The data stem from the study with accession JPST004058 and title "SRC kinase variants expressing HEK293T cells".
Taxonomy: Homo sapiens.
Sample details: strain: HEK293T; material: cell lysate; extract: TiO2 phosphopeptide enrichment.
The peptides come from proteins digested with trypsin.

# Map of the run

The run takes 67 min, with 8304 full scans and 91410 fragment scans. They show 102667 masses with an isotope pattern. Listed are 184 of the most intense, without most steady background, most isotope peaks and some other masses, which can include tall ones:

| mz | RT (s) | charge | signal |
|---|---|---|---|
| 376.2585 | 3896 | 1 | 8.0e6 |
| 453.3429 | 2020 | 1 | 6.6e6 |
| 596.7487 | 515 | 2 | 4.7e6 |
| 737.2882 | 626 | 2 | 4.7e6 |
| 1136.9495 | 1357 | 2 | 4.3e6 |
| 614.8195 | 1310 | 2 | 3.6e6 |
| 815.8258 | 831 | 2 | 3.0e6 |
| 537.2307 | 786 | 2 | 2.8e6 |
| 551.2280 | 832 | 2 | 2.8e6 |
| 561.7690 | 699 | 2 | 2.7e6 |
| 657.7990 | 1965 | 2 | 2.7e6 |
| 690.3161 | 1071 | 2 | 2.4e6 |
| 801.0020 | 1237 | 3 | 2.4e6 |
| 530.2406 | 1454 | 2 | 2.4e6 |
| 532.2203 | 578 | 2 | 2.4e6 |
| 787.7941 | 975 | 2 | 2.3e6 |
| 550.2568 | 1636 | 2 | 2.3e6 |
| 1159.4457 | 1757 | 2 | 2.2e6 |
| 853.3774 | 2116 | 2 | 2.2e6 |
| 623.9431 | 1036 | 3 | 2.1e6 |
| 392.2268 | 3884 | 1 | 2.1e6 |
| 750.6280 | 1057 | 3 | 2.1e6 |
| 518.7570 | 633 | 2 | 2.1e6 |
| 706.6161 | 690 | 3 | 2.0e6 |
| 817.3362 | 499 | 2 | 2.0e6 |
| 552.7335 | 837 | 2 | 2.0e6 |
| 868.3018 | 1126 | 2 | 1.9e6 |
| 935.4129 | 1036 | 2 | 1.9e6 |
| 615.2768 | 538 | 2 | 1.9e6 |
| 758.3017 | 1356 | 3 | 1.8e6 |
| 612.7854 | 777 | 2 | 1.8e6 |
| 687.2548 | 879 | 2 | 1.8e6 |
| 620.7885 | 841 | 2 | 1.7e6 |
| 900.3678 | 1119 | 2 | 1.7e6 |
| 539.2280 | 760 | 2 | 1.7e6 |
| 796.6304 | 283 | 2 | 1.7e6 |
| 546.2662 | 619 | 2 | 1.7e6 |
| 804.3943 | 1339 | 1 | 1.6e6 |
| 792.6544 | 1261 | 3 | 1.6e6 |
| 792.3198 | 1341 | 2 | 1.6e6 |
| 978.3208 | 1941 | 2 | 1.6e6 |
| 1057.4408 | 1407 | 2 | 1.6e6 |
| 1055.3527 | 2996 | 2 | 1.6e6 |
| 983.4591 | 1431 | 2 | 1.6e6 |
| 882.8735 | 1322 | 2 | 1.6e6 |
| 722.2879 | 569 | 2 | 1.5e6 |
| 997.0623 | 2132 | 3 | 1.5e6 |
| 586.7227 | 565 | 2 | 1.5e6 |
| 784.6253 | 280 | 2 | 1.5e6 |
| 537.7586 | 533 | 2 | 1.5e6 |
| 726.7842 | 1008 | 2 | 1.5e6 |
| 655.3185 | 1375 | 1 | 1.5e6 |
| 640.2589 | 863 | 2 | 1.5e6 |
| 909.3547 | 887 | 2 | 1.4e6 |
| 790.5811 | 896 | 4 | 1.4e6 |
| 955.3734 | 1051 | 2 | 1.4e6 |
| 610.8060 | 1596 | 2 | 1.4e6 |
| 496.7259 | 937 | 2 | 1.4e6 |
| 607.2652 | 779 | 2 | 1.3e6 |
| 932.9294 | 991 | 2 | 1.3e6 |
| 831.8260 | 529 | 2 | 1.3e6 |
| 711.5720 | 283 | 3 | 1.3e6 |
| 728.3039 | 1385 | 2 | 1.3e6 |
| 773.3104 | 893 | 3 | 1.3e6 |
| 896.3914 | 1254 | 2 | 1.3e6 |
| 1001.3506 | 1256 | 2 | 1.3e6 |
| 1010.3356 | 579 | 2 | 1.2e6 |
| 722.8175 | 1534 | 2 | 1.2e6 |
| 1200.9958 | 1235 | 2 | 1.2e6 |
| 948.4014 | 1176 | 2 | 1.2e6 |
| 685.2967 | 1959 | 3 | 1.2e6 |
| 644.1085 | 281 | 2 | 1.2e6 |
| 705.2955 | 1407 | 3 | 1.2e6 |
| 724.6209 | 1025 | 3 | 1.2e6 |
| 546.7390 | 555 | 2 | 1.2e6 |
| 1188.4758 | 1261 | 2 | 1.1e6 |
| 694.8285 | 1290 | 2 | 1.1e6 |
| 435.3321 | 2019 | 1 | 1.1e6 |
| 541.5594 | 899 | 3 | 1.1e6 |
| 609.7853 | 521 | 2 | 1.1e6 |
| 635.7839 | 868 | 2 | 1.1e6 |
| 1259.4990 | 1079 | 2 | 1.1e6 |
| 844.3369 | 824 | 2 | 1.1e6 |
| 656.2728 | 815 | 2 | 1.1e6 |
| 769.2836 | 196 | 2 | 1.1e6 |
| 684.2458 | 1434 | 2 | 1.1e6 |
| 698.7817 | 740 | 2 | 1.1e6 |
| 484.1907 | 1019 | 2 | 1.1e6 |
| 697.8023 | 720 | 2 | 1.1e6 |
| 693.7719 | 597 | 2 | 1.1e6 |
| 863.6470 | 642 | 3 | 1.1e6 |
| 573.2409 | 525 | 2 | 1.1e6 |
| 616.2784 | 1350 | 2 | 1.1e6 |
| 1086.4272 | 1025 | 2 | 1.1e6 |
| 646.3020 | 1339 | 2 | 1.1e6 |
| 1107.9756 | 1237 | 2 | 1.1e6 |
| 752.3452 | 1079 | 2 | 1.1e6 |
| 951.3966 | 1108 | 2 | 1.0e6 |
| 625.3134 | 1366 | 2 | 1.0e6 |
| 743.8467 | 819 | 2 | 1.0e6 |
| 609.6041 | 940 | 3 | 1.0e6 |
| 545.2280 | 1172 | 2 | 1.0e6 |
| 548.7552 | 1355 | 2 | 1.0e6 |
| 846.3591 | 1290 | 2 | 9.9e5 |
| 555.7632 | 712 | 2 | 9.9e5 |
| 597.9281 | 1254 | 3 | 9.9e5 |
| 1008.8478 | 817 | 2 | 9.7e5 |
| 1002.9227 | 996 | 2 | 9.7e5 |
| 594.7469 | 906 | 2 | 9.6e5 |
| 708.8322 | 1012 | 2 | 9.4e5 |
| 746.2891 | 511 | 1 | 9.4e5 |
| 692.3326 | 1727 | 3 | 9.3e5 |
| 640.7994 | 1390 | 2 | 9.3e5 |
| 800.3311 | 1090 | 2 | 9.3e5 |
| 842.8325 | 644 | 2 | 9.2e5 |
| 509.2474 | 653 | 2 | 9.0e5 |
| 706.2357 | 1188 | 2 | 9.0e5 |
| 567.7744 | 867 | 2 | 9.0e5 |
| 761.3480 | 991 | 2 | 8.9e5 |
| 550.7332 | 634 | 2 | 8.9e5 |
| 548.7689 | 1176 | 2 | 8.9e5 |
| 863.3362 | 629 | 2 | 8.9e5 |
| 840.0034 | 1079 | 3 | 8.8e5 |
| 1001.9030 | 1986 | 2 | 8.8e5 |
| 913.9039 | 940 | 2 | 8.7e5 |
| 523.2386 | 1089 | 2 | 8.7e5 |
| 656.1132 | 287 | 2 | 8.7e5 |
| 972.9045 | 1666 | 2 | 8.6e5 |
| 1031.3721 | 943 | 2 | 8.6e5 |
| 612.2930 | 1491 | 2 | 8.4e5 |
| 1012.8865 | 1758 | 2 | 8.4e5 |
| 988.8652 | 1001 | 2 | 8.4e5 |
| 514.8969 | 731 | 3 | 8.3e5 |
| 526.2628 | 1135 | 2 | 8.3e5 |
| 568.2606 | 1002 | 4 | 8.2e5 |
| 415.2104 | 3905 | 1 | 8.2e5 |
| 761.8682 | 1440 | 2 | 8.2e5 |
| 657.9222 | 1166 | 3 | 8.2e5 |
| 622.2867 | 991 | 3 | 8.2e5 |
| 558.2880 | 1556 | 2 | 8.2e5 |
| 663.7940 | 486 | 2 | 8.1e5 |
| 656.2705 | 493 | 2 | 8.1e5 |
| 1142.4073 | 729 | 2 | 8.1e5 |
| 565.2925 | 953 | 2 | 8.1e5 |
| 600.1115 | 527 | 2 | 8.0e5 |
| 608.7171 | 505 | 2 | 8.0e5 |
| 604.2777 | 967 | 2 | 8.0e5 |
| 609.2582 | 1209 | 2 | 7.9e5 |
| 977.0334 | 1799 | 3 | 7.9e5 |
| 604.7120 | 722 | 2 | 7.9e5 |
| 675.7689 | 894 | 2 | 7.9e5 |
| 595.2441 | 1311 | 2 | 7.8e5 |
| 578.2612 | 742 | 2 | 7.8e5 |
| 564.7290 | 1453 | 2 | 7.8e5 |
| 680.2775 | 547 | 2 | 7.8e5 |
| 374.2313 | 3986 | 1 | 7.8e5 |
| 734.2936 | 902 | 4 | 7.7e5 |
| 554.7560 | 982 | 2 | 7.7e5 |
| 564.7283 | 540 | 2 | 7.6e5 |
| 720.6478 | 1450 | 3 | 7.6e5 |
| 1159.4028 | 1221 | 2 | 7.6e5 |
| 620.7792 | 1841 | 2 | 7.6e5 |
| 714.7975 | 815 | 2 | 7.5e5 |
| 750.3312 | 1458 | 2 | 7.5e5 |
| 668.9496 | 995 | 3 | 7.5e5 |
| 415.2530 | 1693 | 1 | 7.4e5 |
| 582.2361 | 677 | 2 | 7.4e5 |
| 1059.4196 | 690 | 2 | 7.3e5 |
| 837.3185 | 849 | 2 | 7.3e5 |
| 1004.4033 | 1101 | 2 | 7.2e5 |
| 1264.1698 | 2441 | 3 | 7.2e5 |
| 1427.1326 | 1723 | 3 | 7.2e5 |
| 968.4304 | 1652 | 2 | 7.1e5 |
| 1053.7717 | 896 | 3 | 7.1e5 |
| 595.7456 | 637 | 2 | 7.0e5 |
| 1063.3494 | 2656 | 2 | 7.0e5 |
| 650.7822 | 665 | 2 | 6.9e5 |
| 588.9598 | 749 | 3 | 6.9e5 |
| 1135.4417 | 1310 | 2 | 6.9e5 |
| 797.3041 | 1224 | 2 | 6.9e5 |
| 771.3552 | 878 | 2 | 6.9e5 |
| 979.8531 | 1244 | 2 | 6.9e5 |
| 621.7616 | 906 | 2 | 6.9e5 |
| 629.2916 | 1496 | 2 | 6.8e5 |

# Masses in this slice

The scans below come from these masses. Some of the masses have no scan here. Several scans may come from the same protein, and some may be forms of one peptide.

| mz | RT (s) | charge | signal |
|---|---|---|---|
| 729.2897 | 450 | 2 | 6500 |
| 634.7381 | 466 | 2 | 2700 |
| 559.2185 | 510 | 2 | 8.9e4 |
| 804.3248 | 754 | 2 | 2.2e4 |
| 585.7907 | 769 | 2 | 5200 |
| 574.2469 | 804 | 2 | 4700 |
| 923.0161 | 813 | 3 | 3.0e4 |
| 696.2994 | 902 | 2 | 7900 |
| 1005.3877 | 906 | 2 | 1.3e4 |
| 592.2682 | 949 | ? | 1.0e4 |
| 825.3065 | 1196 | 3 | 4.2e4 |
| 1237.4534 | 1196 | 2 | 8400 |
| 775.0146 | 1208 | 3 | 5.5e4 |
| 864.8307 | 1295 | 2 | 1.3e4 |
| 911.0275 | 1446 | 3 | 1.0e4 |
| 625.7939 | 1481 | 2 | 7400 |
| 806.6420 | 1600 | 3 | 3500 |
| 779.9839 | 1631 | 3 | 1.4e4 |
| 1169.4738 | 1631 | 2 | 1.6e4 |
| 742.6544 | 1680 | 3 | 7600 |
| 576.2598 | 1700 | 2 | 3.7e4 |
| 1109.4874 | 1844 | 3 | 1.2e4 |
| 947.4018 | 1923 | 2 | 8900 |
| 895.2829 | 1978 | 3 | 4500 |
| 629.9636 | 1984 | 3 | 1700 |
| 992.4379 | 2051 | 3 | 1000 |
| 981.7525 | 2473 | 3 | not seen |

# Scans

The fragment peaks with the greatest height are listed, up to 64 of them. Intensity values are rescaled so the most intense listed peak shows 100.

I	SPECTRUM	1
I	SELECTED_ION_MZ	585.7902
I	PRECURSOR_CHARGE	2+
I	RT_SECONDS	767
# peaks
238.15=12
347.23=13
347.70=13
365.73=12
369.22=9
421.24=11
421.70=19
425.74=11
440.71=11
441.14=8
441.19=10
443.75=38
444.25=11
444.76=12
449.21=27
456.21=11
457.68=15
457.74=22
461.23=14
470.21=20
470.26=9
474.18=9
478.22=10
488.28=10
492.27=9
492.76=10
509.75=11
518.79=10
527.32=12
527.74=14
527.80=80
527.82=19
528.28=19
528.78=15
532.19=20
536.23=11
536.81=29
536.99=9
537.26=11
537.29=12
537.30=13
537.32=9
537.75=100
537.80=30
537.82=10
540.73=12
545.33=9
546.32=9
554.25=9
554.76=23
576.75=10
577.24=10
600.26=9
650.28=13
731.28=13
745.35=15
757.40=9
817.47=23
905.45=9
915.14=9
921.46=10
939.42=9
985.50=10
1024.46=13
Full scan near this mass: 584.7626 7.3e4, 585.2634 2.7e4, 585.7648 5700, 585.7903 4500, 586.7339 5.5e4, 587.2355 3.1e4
Ion assignments: y9-98^2 (443.75), prec-98^2 (536.81), y8 (817.47), b6-98 (528.28), y10-17^2 (527.74), y3 (347.23), b10 (1024.46), y5-18 (527.32), y7^2 (365.73), y5 (545.33), b4 (441.14)
Candidates, best first: {"VSS(+79.97)SGKPTSLK": "fairly confident", "VS(+79.97)SSGKPTSLK": "doubtful"}
The peaks do not settle the modification site.
From: Microtubule-associated tumor suppressor 1 (MTUS1, Q9ULD2)

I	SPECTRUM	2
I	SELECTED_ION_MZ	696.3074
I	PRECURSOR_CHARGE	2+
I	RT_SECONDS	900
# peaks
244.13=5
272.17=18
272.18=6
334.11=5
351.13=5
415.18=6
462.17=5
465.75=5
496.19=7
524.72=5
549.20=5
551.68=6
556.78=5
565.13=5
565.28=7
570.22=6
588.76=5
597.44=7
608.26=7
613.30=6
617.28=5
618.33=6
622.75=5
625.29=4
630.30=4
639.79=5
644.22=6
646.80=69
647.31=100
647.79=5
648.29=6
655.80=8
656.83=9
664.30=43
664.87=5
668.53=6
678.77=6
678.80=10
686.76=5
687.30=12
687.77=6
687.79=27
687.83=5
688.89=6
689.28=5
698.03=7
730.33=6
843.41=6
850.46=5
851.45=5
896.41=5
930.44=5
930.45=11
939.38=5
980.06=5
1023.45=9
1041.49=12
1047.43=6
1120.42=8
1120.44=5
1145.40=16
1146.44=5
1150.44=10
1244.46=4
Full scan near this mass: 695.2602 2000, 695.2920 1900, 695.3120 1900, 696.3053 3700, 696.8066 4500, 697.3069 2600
Ion assignments: prec-98^2 (647.31), prec-64^2 (664.30), prec-17^2 (687.79), y8-17 (1041.49), prec-18^2 (687.30), y9^2 (565.28), y5 (730.33), y6 (843.41), b3 (334.11), b5 (549.20), y7 (930.44), b4 (462.17)
Candidates, best first: {"DM(+15.99)AQSIY(+79.97)RPSK": "leaning", "DM(+15.99)AQSIYRPS(+79.97)K": "doubtful"}
The peaks do not settle the modification site.
From: SNW domain-containing protein 1 (SNW1, Q13573)

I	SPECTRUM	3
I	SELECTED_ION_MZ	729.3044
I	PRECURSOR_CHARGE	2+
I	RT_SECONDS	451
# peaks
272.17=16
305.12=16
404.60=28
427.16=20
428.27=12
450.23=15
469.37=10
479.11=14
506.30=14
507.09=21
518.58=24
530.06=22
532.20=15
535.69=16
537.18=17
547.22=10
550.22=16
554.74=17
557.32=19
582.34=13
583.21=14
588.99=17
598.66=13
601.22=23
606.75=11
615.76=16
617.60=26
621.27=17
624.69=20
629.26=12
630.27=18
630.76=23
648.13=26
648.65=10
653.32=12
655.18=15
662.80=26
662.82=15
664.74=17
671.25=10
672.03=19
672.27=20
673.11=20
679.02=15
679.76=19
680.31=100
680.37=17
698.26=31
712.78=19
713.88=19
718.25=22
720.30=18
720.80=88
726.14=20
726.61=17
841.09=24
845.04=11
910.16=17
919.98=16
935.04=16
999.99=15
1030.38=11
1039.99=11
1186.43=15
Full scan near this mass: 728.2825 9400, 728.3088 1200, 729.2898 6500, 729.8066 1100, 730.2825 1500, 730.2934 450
Ion assignments: prec-98^2 (680.31), prec-17^2 (720.80), y4 (557.32), prec-18^2 (720.30), y2 (272.17), b8 (1186.43), y3 (428.27)
Candidates, best first: {"RKEC(+57.02)C(+57.02)S(+79.97)ERPR": "doubtful", "NSSSSSSPS(+79.97)ERPR": "doubtful", "NSSSSSS(+79.97)PSERPR": "doubtful"}

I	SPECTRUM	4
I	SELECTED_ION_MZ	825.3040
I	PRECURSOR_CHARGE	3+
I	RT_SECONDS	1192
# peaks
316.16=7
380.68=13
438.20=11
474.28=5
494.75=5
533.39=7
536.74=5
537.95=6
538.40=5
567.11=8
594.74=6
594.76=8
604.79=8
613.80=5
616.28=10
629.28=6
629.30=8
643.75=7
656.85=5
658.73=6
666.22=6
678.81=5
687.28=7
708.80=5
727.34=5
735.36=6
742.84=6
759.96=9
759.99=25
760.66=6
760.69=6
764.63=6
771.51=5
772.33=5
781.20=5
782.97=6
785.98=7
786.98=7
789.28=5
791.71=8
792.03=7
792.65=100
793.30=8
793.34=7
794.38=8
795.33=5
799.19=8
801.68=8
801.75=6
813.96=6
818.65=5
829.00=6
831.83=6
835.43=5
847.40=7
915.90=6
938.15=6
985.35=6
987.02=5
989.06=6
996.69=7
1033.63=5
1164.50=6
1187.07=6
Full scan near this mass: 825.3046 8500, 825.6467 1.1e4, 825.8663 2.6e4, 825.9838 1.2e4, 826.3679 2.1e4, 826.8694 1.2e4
Ion assignments: prec-98^3 (792.65), y7^2 (380.68), y8^2 (438.20), b5 (616.28), y6^2 (316.16), y11^2 (643.75), y11-98^2 (594.74)
Candidates, best first: {"RIAC(+57.02)DEEFS(+79.97)DS(+79.97)EDEGEGGRR": "fairly confident"}
From: Histone deacetylase 2 (HDAC2, Q92769)

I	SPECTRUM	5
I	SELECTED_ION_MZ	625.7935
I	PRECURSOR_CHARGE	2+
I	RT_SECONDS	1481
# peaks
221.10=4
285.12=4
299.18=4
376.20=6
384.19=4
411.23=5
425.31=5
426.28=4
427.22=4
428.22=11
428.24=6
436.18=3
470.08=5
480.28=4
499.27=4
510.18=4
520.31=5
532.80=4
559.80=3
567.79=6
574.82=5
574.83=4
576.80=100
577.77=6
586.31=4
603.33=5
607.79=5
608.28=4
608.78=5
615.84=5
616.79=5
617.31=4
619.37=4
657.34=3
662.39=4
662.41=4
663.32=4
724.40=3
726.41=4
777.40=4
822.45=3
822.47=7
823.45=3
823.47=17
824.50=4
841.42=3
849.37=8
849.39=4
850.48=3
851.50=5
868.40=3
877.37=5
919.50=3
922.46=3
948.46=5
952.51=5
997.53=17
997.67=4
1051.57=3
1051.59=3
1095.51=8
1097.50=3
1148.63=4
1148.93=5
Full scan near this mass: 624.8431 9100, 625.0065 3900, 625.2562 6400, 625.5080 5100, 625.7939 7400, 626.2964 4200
Ion assignments: prec-98^2 (576.80), b9-98 (997.53), b9 (1095.51), prec-18^2 (616.79), b8-18 (948.46), y3 (384.19), b9-98^2 (499.27), b7-18 (849.39), y2 (285.12)
Candidates, best first: {"LRLS(+79.97)TDTVEH": "doubtful", "LRLST(+79.97)DTVEH": "doubtful"}
The peaks do not settle the modification site.
From: Caspase-2 (CASP2, P42575), if the peptide is right

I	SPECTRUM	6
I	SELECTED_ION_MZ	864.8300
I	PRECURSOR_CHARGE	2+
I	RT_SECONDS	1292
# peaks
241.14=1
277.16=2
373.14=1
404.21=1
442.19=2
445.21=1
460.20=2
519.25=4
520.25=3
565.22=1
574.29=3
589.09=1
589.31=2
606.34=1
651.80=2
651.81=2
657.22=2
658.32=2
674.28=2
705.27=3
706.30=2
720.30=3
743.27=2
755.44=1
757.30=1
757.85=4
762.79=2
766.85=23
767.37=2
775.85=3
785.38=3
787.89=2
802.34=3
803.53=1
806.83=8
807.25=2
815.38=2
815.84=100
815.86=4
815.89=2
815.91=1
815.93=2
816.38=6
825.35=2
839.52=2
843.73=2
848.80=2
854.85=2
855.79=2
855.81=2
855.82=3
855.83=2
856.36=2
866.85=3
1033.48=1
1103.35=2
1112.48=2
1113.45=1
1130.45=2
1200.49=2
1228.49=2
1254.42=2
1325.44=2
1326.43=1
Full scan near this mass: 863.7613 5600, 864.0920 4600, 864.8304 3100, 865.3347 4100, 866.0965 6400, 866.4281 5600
Ion assignments: prec-98^2 (815.84), y4 (519.25), y11^2 (705.27), prec-18^2 (855.82), b5 (589.31), y12^2 (762.79), b11 (1325.44), y6 (743.27), internal DQE (373.14), y3 (404.21)
Candidates, best first: {"GFDRLS(+79.97)TEGS(+79.97)DQEK": "tentative", "GFDRLS(+79.97)T(+79.97)EGSDQEK": "doubtful", "GFDRLST(+79.97)EGS(+79.97)DQEK": "doubtful"}
The peaks do not settle the modification site.
From: Peptidyl-glycine alpha-amidating monooxygenase (PAM, P19021)

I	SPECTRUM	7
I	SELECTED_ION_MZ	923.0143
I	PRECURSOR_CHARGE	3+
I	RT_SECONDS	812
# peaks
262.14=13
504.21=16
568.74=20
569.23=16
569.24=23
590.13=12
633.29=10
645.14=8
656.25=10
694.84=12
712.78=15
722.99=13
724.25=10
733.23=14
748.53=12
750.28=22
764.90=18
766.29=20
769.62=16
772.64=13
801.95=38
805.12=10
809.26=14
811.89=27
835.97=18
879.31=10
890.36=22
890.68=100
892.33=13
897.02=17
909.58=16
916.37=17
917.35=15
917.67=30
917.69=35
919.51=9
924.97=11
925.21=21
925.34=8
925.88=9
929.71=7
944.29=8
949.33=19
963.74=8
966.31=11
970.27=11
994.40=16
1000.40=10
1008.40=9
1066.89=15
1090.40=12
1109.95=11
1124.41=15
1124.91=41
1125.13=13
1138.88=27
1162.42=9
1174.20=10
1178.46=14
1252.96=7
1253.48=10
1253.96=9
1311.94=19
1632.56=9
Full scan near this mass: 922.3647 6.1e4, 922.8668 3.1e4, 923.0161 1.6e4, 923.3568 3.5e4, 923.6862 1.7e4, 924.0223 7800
Ion assignments: y20^3 (801.95), y9^2 M+1 (569.24), y6 (750.28), prec-98^3 (890.36), y9^2 (568.74), y16^2 (949.33), y8^2 (504.21), prec-17^3 (917.35), b18^2 (1066.89), b19^2 (1124.41), y2 (262.14), y22-98^2 (1253.48), y7 (879.31), y21^2 (1252.96)
Candidates, best first: {"YVTKPNS(+79.97)DDEDDGDEKEDDEEDK": "tentative", "YVT(+79.97)KPNSDDEDDGDEKEDDEEDK": "doubtful", "Y(+79.97)VTKPNSDDEDDGDEKEDDEEDK": "doubtful"}
The peaks do not settle the modification site.
From: Ubiquitin carboxyl-terminal hydrolase 11 (USP11, P51784)

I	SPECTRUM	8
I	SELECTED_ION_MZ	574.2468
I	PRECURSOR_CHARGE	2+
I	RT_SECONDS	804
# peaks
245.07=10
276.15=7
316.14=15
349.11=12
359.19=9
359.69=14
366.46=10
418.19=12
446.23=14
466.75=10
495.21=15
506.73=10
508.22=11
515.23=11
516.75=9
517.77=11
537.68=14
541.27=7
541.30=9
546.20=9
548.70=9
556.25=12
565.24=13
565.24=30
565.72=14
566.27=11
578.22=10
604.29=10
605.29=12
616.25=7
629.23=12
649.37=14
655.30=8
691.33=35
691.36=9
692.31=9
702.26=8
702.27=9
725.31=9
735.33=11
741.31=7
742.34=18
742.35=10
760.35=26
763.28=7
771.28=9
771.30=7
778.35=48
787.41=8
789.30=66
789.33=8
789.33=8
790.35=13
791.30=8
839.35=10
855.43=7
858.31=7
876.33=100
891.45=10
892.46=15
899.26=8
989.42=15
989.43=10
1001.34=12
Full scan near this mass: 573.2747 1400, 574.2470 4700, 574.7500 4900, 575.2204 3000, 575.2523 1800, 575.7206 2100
Ion assignments: y8 (876.33), y7 (789.30), y8-98 (778.35), y7-98 (691.33), prec-18^2 (565.24), y9 (989.42), y9^2 (495.21), b5 (446.23), y9-98 (891.45), y6-98 (604.29), y6 (702.27), b4 (359.19), y2 (276.15), y7-18 (771.30)
Candidates, best first: {"SALSSSTS(+79.97)AEK": "tentative", "SALSSS(+79.97)TSAEK": "doubtful", "SALSSST(+79.97)SAEK": "doubtful"}
The peaks do not settle the modification site.
From: Etoposide-induced protein 2.4 homolog (EI24, O14681)

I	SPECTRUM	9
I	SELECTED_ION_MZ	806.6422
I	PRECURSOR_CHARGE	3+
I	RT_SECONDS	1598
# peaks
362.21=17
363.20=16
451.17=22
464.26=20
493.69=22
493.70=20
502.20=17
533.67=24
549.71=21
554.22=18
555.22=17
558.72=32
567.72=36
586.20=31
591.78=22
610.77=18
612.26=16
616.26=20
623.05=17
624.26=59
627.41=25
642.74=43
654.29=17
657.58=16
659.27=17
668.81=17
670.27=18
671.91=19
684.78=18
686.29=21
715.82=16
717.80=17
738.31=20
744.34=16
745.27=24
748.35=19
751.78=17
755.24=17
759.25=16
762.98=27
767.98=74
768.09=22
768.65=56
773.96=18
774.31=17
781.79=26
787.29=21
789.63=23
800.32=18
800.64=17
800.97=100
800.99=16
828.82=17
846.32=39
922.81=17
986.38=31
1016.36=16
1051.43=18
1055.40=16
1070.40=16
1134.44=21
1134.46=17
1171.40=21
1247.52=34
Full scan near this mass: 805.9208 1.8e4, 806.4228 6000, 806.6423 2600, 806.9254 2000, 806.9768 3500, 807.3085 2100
Ion assignments: prec-17^3 (800.97), b11^2 (624.26), y12^2 (642.74), y8 (846.32), b10^2 (567.72), b11 (1247.52), b10-18^2 (558.72), b9-17 (986.38), y11^2 (586.20), y10-18^2 (533.67), y7 (745.27), b9-17^2 (493.69), b10 (1134.44), y11 (1171.40), y8-98 (748.35), b15-17^2 (828.82), y14^2 (751.78), y4 (362.21), b9^2 (502.20), b12-17^2 (659.27), prec-18^3 (800.64), y19^2 (1016.36), b5-17 (612.26)
Candidates, best first: {"RDDIEDGDSMISS(+79.97)ATS(+79.97)DTGSAK": "tentative", "RDDIEDGDSMISS(+79.97)ATSDT(+79.97)GSAK": "doubtful", "RDDIEDGDSMISS(+79.97)ATSDTGS(+79.97)AK": "doubtful", "RDDIEDGDSMISS(+79.97)AT(+79.97)SDTGSAK": "doubtful"}
The peaks do not settle the modification site.
From: Protein polybromo-1 (PBRM1, Q86U86), if the peptide is right

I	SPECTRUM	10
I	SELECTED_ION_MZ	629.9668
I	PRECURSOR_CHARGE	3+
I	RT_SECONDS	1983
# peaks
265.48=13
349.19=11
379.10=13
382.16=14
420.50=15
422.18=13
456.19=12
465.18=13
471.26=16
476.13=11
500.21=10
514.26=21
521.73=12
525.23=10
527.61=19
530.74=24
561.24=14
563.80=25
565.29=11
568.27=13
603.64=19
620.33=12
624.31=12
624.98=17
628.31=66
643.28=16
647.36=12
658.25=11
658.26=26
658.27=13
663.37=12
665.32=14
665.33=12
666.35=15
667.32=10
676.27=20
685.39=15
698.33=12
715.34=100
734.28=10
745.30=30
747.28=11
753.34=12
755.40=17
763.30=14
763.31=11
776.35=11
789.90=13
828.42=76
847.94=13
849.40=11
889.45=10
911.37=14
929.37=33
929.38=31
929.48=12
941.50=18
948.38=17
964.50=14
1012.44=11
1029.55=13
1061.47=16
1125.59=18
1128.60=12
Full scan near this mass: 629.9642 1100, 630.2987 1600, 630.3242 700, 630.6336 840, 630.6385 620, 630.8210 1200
Ion assignments: y6 (715.34), y7 (828.42), y5 (628.31), b9-18 (929.38), b7-18 (745.30), b6-18 (658.26), y4 (514.26), b6 (676.27), y8 (941.50), y10 (1125.59), y14^2 (755.40), y8^2 (471.26), b7 (763.30), b7-98 (665.32), y15-98^2 (789.90), internal S(+79.97)PSI (465.18), b3 (379.10), y12^2 (663.37), b9-98 (849.40)
Candidates, best first: {"PNS(+79.97)PSISPSILSNTEHK": "confident"}
From: Ataxin-2 (ATXN2, Q99700)

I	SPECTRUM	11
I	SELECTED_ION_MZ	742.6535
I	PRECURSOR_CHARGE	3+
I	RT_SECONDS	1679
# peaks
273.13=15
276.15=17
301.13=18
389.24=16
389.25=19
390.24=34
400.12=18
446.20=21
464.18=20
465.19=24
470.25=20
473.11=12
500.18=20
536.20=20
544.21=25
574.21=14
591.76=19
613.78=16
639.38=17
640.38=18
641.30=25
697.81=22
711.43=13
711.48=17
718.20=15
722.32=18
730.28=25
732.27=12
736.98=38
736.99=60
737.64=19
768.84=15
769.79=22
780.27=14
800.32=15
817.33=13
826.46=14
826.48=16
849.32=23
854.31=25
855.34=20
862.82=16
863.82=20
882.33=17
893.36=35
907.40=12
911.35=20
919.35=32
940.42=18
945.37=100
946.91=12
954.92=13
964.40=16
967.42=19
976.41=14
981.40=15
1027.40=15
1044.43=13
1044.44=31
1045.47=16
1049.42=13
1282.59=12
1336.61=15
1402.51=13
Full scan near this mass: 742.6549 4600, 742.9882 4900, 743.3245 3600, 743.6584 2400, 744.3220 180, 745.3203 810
Ion assignments: b8 (945.37), prec-17^3 (736.98), b15^2 (919.35), b9 (1044.44), b14-17^2 (854.31), b4 (544.21), y10^2 (641.30), b6 (730.28), b8-18^2 (464.18), y8^2 (470.25), internal YNEE (536.20), y9^2 (591.76), b2 (301.13), y5 (639.38), y2 (276.15), y3 (389.24), b14^2 (862.82), b9-17 (1027.40), y13-17^2 (768.84), y16-17^2 (954.92), internal Y(+79.97)ND (473.11)
Candidates, best first: {"HYNEEGSQVY(+79.97)NDAHILEK": "confident"}
From: Protein polybromo-1 (PBRM1, Q86U86)

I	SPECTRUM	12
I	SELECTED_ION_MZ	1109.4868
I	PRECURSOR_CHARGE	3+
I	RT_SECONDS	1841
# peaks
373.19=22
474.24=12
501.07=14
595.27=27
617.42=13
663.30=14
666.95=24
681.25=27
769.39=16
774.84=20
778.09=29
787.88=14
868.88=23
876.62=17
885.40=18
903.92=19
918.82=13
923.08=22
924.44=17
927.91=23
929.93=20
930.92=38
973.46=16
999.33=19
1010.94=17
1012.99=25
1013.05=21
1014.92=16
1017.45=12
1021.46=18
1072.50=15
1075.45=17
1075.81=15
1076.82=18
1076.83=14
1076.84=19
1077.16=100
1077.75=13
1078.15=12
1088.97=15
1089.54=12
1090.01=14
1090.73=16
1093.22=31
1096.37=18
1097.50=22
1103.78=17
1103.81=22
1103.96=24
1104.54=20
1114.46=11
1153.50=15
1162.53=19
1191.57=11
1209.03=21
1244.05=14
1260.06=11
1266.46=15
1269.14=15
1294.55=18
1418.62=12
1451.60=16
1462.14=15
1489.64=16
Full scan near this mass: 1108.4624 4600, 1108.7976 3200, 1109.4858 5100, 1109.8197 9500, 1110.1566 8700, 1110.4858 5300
Ion assignments: b4-18 (373.19), prec-17^3 (1103.81), b24-17^2 (1209.03), b11-18 (1104.54), b18^2 (929.93), y9 (1021.46), b17-18^2 (885.40), y12 (1294.55), y20-17^2 (1010.94), b19-98^2 (924.44), y14-17 (1451.60), b29^2 (1489.64), b22^2 (1088.97), b23^2 (1153.50), y6 (663.30), prec-98^3 (1076.83), b5-18 (474.24), b12-98 (1191.57)
Candidates, best first: {"AAFTTPDHAPLS(+79.97)PQSSVASSGSEQTEEQGSSR": "tentative", "AAFTT(+79.97)PDHAPLSPQSSVASSGSEQTEEQGSSR": "doubtful", "AAFTTPDHAPLSPQSS(+79.97)VASSGSEQTEEQGSSR": "doubtful", "AAFTTPDHAPLSPQSSVASS(+79.97)GSEQTEEQGSSR": "doubtful"}
The peaks do not settle the modification site.
From: Protein Smaug homolog 2 (SAMD4B, Q5PRF9), if the peptide is right

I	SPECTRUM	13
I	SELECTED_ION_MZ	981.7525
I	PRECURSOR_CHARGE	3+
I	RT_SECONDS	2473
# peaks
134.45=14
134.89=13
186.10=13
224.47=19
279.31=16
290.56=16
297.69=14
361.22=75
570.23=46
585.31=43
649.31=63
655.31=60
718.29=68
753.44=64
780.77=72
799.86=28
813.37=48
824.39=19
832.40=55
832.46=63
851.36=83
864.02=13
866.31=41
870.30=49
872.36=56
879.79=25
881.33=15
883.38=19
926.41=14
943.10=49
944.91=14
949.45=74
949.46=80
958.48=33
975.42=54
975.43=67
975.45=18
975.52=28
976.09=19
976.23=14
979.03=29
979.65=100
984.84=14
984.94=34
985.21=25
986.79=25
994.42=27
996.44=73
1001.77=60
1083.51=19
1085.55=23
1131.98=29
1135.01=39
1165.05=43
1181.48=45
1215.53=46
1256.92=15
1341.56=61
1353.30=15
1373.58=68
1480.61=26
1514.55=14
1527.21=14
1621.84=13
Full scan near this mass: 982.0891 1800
Ion assignments: y17^2 (975.43), y12^2 (649.31), b24^2 (1341.56), y5 (585.31), b9 (994.42), prec-17^3 (976.09), b8 (881.33)
Candidates, best first: {"AEETSS(+79.97)PVIGELWS(+79.97)PDQTAEASHVSR": "tentative", "AEETS(+79.97)SPVIGELWS(+79.97)PDQTAEASHVSR": "doubtful", "AEET(+79.97)SSPVIGELWS(+79.97)PDQTAEASHVSR": "doubtful"}
The peaks do not settle the modification site.
From: Ankyrin repeat and LEM domain-containing protein 2 (ANKLE2, Q86XL3)

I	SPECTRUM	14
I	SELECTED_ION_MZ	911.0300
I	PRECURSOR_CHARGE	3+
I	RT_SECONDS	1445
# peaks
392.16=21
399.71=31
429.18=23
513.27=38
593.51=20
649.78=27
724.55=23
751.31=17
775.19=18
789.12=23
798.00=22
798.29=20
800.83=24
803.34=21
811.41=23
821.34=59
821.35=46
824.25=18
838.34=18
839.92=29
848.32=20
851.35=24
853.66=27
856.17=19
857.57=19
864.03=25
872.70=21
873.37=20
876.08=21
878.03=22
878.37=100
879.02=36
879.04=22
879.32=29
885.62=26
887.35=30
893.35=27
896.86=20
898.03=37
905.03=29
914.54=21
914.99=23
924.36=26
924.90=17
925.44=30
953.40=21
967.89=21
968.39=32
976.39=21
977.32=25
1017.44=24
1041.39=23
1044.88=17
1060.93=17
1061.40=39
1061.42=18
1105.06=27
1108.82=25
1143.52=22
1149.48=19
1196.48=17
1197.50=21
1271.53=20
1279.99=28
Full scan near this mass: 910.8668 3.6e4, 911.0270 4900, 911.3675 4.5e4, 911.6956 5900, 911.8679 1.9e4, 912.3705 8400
Ion assignments: prec-98^3 (878.37), y5 (513.27), y18^2 M+1 (968.39), y16-17^2 (887.35), prec-18^3 (905.03), y24^2 (1279.99), y24^3 (853.66), y12^2 (649.78), y17^2 (924.36), y18^2 (967.89), y15^2 (838.34), y23^2 (1196.48), y20^2 (1060.93)
Candidates, best first: {"ATS(+79.97)PSSSVSGDFDDGHHS(+79.97)VSTPGPSR": "tentative", "ATS(+79.97)PSSSVSGDFDDGHHSVS(+79.97)TPGPSR": "doubtful", "ATS(+79.97)PSSSVSGDFDDGHHSVST(+79.97)PGPSR": "doubtful"}
The peaks do not settle the modification site.
From: Protein polybromo-1 (PBRM1, Q86U86), if the peptide is right

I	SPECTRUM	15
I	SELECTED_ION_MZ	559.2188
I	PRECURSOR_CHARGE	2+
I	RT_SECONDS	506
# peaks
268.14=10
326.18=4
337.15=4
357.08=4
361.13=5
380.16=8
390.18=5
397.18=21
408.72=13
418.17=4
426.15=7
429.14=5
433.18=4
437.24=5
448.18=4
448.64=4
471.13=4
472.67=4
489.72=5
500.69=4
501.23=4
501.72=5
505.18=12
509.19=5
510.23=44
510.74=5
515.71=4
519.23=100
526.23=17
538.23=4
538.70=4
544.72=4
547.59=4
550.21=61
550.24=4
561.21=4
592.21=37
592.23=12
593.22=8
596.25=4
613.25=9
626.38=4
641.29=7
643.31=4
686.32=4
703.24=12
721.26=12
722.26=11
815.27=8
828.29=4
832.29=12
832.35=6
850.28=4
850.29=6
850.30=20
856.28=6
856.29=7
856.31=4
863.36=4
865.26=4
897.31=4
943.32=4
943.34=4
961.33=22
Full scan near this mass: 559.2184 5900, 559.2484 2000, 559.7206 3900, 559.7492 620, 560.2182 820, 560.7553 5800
Ion assignments: prec-18^2 (550.21), prec-98^2 (510.23), y4 (592.21), b3 (397.18), b4 (526.23), y5-18 (703.24), y6-18 (832.29), y5 (721.26), y3 (505.18), b2 (268.14), b5 (613.25), b3-17 (380.16), b6 (856.29), y6 (850.29), y5^2 (361.13), b4-17 (509.19), a6 (828.29), b7 (943.32)
Candidates, best first: {"(-17.03)-QREESY(+79.97)SR": "confident"}
From: Splicing factor, proline- and glutamine-rich (SFPQ, P23246)

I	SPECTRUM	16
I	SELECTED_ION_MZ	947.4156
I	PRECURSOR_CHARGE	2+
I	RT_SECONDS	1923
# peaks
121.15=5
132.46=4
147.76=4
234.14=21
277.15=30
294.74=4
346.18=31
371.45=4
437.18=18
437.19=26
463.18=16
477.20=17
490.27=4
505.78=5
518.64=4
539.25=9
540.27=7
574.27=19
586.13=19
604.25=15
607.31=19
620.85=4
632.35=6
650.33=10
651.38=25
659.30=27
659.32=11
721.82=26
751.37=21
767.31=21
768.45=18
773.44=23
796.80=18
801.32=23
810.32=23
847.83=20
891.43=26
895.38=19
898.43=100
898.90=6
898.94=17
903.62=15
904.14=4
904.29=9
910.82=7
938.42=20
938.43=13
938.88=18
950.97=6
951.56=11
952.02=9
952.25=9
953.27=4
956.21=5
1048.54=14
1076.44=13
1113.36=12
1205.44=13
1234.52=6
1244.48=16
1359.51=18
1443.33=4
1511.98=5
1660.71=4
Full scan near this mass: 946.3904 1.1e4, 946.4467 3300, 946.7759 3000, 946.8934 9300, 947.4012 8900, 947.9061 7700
Ion assignments: prec-98^2 (898.43), y2 (234.14), prec-18^2 (938.42), b10 (1244.48), y6 (650.33), b14 (1660.71)
Candidates, best first: {"RDSQS(+79.97)SNEFLTISDSK": "doubtful", "RDSQSS(+79.97)NEFLTISDSK": "doubtful", "RDS(+79.97)QSSNEFLTISDSK": "doubtful"}
The peaks do not settle the modification site.
From: BMP-2-inducible protein kinase (BMP2K, Q9NSY1), if the peptide is right

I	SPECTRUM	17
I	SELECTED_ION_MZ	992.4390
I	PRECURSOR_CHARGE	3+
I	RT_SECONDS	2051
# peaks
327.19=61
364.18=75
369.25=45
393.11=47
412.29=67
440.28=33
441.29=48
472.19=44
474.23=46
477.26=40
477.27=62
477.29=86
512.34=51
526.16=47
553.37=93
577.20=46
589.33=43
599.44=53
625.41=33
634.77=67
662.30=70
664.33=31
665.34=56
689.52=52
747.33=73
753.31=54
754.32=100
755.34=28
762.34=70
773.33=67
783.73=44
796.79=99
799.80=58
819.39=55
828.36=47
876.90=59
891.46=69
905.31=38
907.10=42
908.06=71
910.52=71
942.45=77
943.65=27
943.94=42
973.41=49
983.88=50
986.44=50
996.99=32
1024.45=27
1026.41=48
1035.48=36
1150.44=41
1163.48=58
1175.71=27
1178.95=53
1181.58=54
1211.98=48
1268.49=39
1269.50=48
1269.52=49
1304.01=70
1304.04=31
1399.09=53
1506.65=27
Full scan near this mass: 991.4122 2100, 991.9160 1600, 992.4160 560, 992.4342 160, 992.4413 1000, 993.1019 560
Ion assignments: b6 (553.37), a5 (412.29), prec-18^3 (986.44), y21^2 (1211.98), b4 (369.25), y22^2 (1268.49), b5 (440.28), y23^2 (1304.04)
Candidates, best first: {"LAALALASSENSSSTPEEC(+57.02)EEMS(+79.97)EKPK": "tentative", "LAALALASSENSSST(+79.97)PEEC(+57.02)EEMSEKPK": "doubtful"}
The peaks do not settle the modification site.
From: Nucleolar protein 56 (NOP56, O00567), if the peptide is right

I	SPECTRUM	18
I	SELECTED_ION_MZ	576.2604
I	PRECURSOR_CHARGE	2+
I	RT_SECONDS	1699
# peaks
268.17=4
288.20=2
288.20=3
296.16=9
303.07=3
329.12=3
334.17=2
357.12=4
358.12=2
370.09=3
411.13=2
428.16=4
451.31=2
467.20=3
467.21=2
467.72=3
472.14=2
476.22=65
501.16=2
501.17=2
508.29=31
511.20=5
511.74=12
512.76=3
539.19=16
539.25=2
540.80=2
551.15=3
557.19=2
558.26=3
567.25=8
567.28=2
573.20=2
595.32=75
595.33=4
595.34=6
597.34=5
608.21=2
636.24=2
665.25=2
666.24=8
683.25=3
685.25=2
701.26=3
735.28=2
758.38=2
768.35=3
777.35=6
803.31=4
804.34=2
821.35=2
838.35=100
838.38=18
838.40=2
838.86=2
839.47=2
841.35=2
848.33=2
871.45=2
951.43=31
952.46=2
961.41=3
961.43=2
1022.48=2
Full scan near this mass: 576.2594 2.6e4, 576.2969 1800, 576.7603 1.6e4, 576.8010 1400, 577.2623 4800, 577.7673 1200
Ion assignments: y6 (838.35), y5 (595.32), y7^2 (476.22), y4 (508.29), y7 (951.43), b4-18 (539.19), y8^2 (511.74), b3-18 (296.16), prec-18^2 (567.25), internal IY(+79.97) (357.12), internal AIY(+79.97) (428.16), internal Y(+79.97)SGY (551.15), b6 (701.26), y7-18^2 M+1 (467.72), b6-18 (683.25), y2 (288.20), internal IY(+79.97)SG (501.17), y7-18^2 (467.21), b4 (557.19), internal GYI (334.17), y8 (1022.48)
Candidates, best first: {"EAIY(+79.97)SGYIR": "confident"}
From: Structural maintenance of chromosomes flexible hinge domain-containing protein 1 (SMCHD1, A6NHR9)

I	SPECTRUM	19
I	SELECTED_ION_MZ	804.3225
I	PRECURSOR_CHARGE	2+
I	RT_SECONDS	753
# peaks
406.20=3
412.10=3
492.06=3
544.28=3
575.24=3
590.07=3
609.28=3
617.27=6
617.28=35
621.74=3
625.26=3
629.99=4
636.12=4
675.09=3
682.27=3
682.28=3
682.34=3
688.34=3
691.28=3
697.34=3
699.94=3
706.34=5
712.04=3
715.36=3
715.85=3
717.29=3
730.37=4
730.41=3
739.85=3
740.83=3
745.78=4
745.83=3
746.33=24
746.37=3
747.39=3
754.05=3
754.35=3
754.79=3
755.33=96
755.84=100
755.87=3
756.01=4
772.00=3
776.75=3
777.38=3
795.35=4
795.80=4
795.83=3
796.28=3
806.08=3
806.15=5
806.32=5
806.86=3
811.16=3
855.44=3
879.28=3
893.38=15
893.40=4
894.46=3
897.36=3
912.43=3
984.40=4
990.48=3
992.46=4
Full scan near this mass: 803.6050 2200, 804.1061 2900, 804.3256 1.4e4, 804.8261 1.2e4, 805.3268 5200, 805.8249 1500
Ion assignments: prec-98^2 M+1 (755.84), prec-98^2 (755.33), y5 (617.28), b8-98 (893.38), y6 (730.37), prec-17^2 (795.80), b12-98^2 (682.28), y7 (897.36), b5 (544.28)
Candidates, best first: {"RKGSDS(+79.97)S(+79.97)IPDEEK": "leaning", "RKGS(+79.97)DSS(+79.97)IPDEEK": "doubtful"}
The peaks do not settle the modification site.
From: Probable JmjC domain-containing histone demethylation protein 2C (JMJD1C, Q15652)

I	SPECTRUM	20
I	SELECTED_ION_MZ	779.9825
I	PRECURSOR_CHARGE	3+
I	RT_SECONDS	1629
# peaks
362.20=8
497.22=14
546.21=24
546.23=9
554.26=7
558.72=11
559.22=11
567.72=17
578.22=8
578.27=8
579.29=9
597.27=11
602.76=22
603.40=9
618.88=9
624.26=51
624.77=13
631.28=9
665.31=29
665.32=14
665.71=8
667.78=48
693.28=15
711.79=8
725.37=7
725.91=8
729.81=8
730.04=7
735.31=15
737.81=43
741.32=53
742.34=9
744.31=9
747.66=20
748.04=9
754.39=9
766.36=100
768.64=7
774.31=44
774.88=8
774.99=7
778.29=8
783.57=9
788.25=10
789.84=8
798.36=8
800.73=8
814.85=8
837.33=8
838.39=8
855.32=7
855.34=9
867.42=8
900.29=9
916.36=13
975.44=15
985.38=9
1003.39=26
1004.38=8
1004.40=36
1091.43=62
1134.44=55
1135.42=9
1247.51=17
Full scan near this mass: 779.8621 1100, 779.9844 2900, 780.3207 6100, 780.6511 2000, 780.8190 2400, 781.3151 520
Ion assignments: y8 (766.36), y11 (1091.43), b10 (1134.44), b11^2 (624.26), b12^2 (667.78), prec-17^3 (774.31), b14-98^2 (737.81), y10 (1004.40), y7 (665.31), b9 (1003.39), y11^2 (546.21), y12^2 (602.76), b10^2 (567.72), b11 (1247.51), y11-98^2 (497.22), b8 (916.36), b10-17^2 (559.22), b10-18^2 (558.72), b9-18 (985.38), y17^2 (855.34), b6 (744.31), y14^2 (711.79), b15^2 (837.33), y4 (362.20), y6 (578.27), b14-17^2 (778.29)
Candidates, best first: {"RDDIEDGDSMISS(+79.97)ATSDTGSAK": "fairly confident"}
From: Protein polybromo-1 (PBRM1, Q86U86)

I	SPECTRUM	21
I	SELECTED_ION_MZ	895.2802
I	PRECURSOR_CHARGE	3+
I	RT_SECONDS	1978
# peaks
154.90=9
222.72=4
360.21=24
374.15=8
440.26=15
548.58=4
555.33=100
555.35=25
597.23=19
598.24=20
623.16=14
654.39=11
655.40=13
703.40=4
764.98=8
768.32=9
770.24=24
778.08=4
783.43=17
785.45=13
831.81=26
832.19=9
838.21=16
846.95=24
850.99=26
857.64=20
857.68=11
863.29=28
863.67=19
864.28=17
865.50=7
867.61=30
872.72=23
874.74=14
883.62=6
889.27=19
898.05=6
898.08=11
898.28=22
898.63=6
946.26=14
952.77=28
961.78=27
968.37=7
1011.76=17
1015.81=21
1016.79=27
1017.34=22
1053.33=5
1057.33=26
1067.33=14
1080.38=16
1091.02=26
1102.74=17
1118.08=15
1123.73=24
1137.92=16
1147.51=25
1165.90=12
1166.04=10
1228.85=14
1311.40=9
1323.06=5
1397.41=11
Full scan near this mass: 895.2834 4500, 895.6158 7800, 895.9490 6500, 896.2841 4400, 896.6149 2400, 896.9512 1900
Ion assignments: nothing assigned
Candidates, best first: unassigned

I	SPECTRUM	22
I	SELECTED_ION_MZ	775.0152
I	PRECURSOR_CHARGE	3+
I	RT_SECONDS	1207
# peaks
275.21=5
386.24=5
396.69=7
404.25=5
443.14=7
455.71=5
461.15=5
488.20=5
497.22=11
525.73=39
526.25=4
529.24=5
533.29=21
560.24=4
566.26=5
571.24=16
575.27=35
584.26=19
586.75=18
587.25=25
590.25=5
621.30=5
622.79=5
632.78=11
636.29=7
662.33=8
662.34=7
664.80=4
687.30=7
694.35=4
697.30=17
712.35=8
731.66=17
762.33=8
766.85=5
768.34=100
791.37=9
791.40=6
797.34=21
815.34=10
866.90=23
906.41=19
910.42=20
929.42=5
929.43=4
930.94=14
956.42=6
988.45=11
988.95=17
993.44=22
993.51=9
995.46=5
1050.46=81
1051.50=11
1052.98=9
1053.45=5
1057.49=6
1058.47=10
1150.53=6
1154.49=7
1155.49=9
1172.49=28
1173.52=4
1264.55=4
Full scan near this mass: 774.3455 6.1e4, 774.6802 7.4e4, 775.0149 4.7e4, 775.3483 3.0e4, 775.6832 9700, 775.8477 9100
Ion assignments: nothing assigned
Candidates, best first: none found
Several fragments fit a peptide of similar m/z: ESEDKPEIEDVGSDEEEEKK/3 at m/z 774.34, with y2 (275.21), b4 (461.15), y4 (533.29), b7 (815.34), y7 (906.41), y8 (993.44), y9 (1050.46), b10 (1172.49), y11 (1264.55)

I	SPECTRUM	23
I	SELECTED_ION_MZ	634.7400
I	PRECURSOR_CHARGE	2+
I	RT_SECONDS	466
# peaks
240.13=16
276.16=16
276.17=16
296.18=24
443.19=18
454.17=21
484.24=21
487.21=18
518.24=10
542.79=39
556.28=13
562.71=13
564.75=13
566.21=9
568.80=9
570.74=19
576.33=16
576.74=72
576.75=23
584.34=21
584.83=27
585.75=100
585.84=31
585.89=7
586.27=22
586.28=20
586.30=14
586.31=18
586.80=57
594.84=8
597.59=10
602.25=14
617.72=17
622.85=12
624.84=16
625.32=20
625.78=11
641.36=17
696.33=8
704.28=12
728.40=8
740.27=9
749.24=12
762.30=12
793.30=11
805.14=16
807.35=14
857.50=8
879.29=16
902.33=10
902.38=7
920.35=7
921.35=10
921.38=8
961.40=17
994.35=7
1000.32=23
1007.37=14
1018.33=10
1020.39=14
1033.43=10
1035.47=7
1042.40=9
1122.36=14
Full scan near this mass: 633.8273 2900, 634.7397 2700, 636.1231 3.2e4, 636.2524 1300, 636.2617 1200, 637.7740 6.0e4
Ion assignments: prec-98^2 (585.75), y8-18 (1000.32), y2 (276.16), b9 (1122.36), y6-98 (704.28), b6 (749.24), y8 (1018.33), y9-98 (1033.43), y9^2 (566.21), y8-98 (920.35)
Candidates, best first: {"HLESS(+79.97)DEDEK": "leaning", "HLES(+79.97)SDEDEK": "doubtful"}
The peaks do not settle the modification site.
From: Utrophin (UTRN, P46939)

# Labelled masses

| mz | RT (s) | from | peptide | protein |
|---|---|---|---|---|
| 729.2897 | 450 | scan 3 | RKEC(+57.02)C(+57.02)S(+79.97)ERPR (only a guess) | - |
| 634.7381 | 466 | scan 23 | HLESS(+79.97)DEDEK (site uncertain) | UTRN |
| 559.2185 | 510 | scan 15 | (-17.03)-QREESY(+79.97)SR | SFPQ |
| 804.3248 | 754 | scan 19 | RKGSDS(+79.97)S(+79.97)IPDEEK (site uncertain) | JMJD1C |
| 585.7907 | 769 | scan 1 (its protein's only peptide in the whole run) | VSS(+79.97)SGKPTSLK (site uncertain) | MTUS1 (rests on one peptide) |
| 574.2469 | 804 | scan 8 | SALSSSTS(+79.97)AEK (site uncertain) | EI24 |
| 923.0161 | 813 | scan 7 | YVTKPNS(+79.97)DDEDDGDEKEDDEEDK (site uncertain) | USP11 |
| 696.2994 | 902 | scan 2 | DM(+15.99)AQSIY(+79.97)RPSK (site uncertain) | SNW1 |
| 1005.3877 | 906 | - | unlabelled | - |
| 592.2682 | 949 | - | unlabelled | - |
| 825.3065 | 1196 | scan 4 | RIAC(+57.02)DEEFS(+79.97)DS(+79.97)EDEGEGGRR | HDAC2 |
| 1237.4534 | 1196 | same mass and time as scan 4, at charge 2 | RIAC(+57.02)DEEFS(+79.97)DS(+79.97)EDEGEGGRR | HDAC2 |
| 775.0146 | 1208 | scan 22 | unlabelled | - |
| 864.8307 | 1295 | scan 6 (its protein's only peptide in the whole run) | GFDRLS(+79.97)TEGS(+79.97)DQEK (site uncertain) | PAM (rests on one peptide) |
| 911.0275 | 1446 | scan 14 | ATS(+79.97)PSSSVSGDFDDGHHS(+79.97)VSTPGPSR (only a guess) | PBRM1, if the peptide is right |
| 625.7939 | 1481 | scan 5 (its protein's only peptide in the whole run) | LRLS(+79.97)TDTVEH (only a guess) | CASP2, if the peptide is right (rests on one peptide) |
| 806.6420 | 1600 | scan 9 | RDDIEDGDSMISS(+79.97)ATS(+79.97)DTGSAK (only a guess) | PBRM1, if the peptide is right |
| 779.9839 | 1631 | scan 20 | RDDIEDGDSMISS(+79.97)ATSDTGSAK | PBRM1 |
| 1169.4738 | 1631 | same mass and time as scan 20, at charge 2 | RDDIEDGDSMISS(+79.97)ATSDTGSAK | PBRM1 |
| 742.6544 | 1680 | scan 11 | HYNEEGSQVY(+79.97)NDAHILEK | PBRM1 |
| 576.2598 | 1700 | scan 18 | EAIY(+79.97)SGYIR | SMCHD1 |
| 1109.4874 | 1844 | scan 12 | AAFTTPDHAPLS(+79.97)PQSSVASSGSEQTEEQGSSR (only a guess) | SAMD4B, if the peptide is right |
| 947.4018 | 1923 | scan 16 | RDSQS(+79.97)SNEFLTISDSK (only a guess) | BMP2K, if the peptide is right |
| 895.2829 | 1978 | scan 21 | unlabelled | - |
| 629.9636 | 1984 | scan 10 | PNS(+79.97)PSISPSILSNTEHK | ATXN2 |
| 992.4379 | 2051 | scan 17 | LAALALASSENSSSTPEEC(+57.02)EEMS(+79.97)EKPK (only a guess) | NOP56, if the peptide is right |
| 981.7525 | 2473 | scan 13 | AEETSS(+79.97)PVIGELWS(+79.97)PDQTAEASHVSR (site uncertain) | ANKLE2 |

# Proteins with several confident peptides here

- Scans 11 and 20: 2 peptides of Protein polybromo-1 (PBRM1, Q86U86). These scans cover residues 490-511 and 599-616 of its 1689 residues. Scans 9 and 14 may belong here too.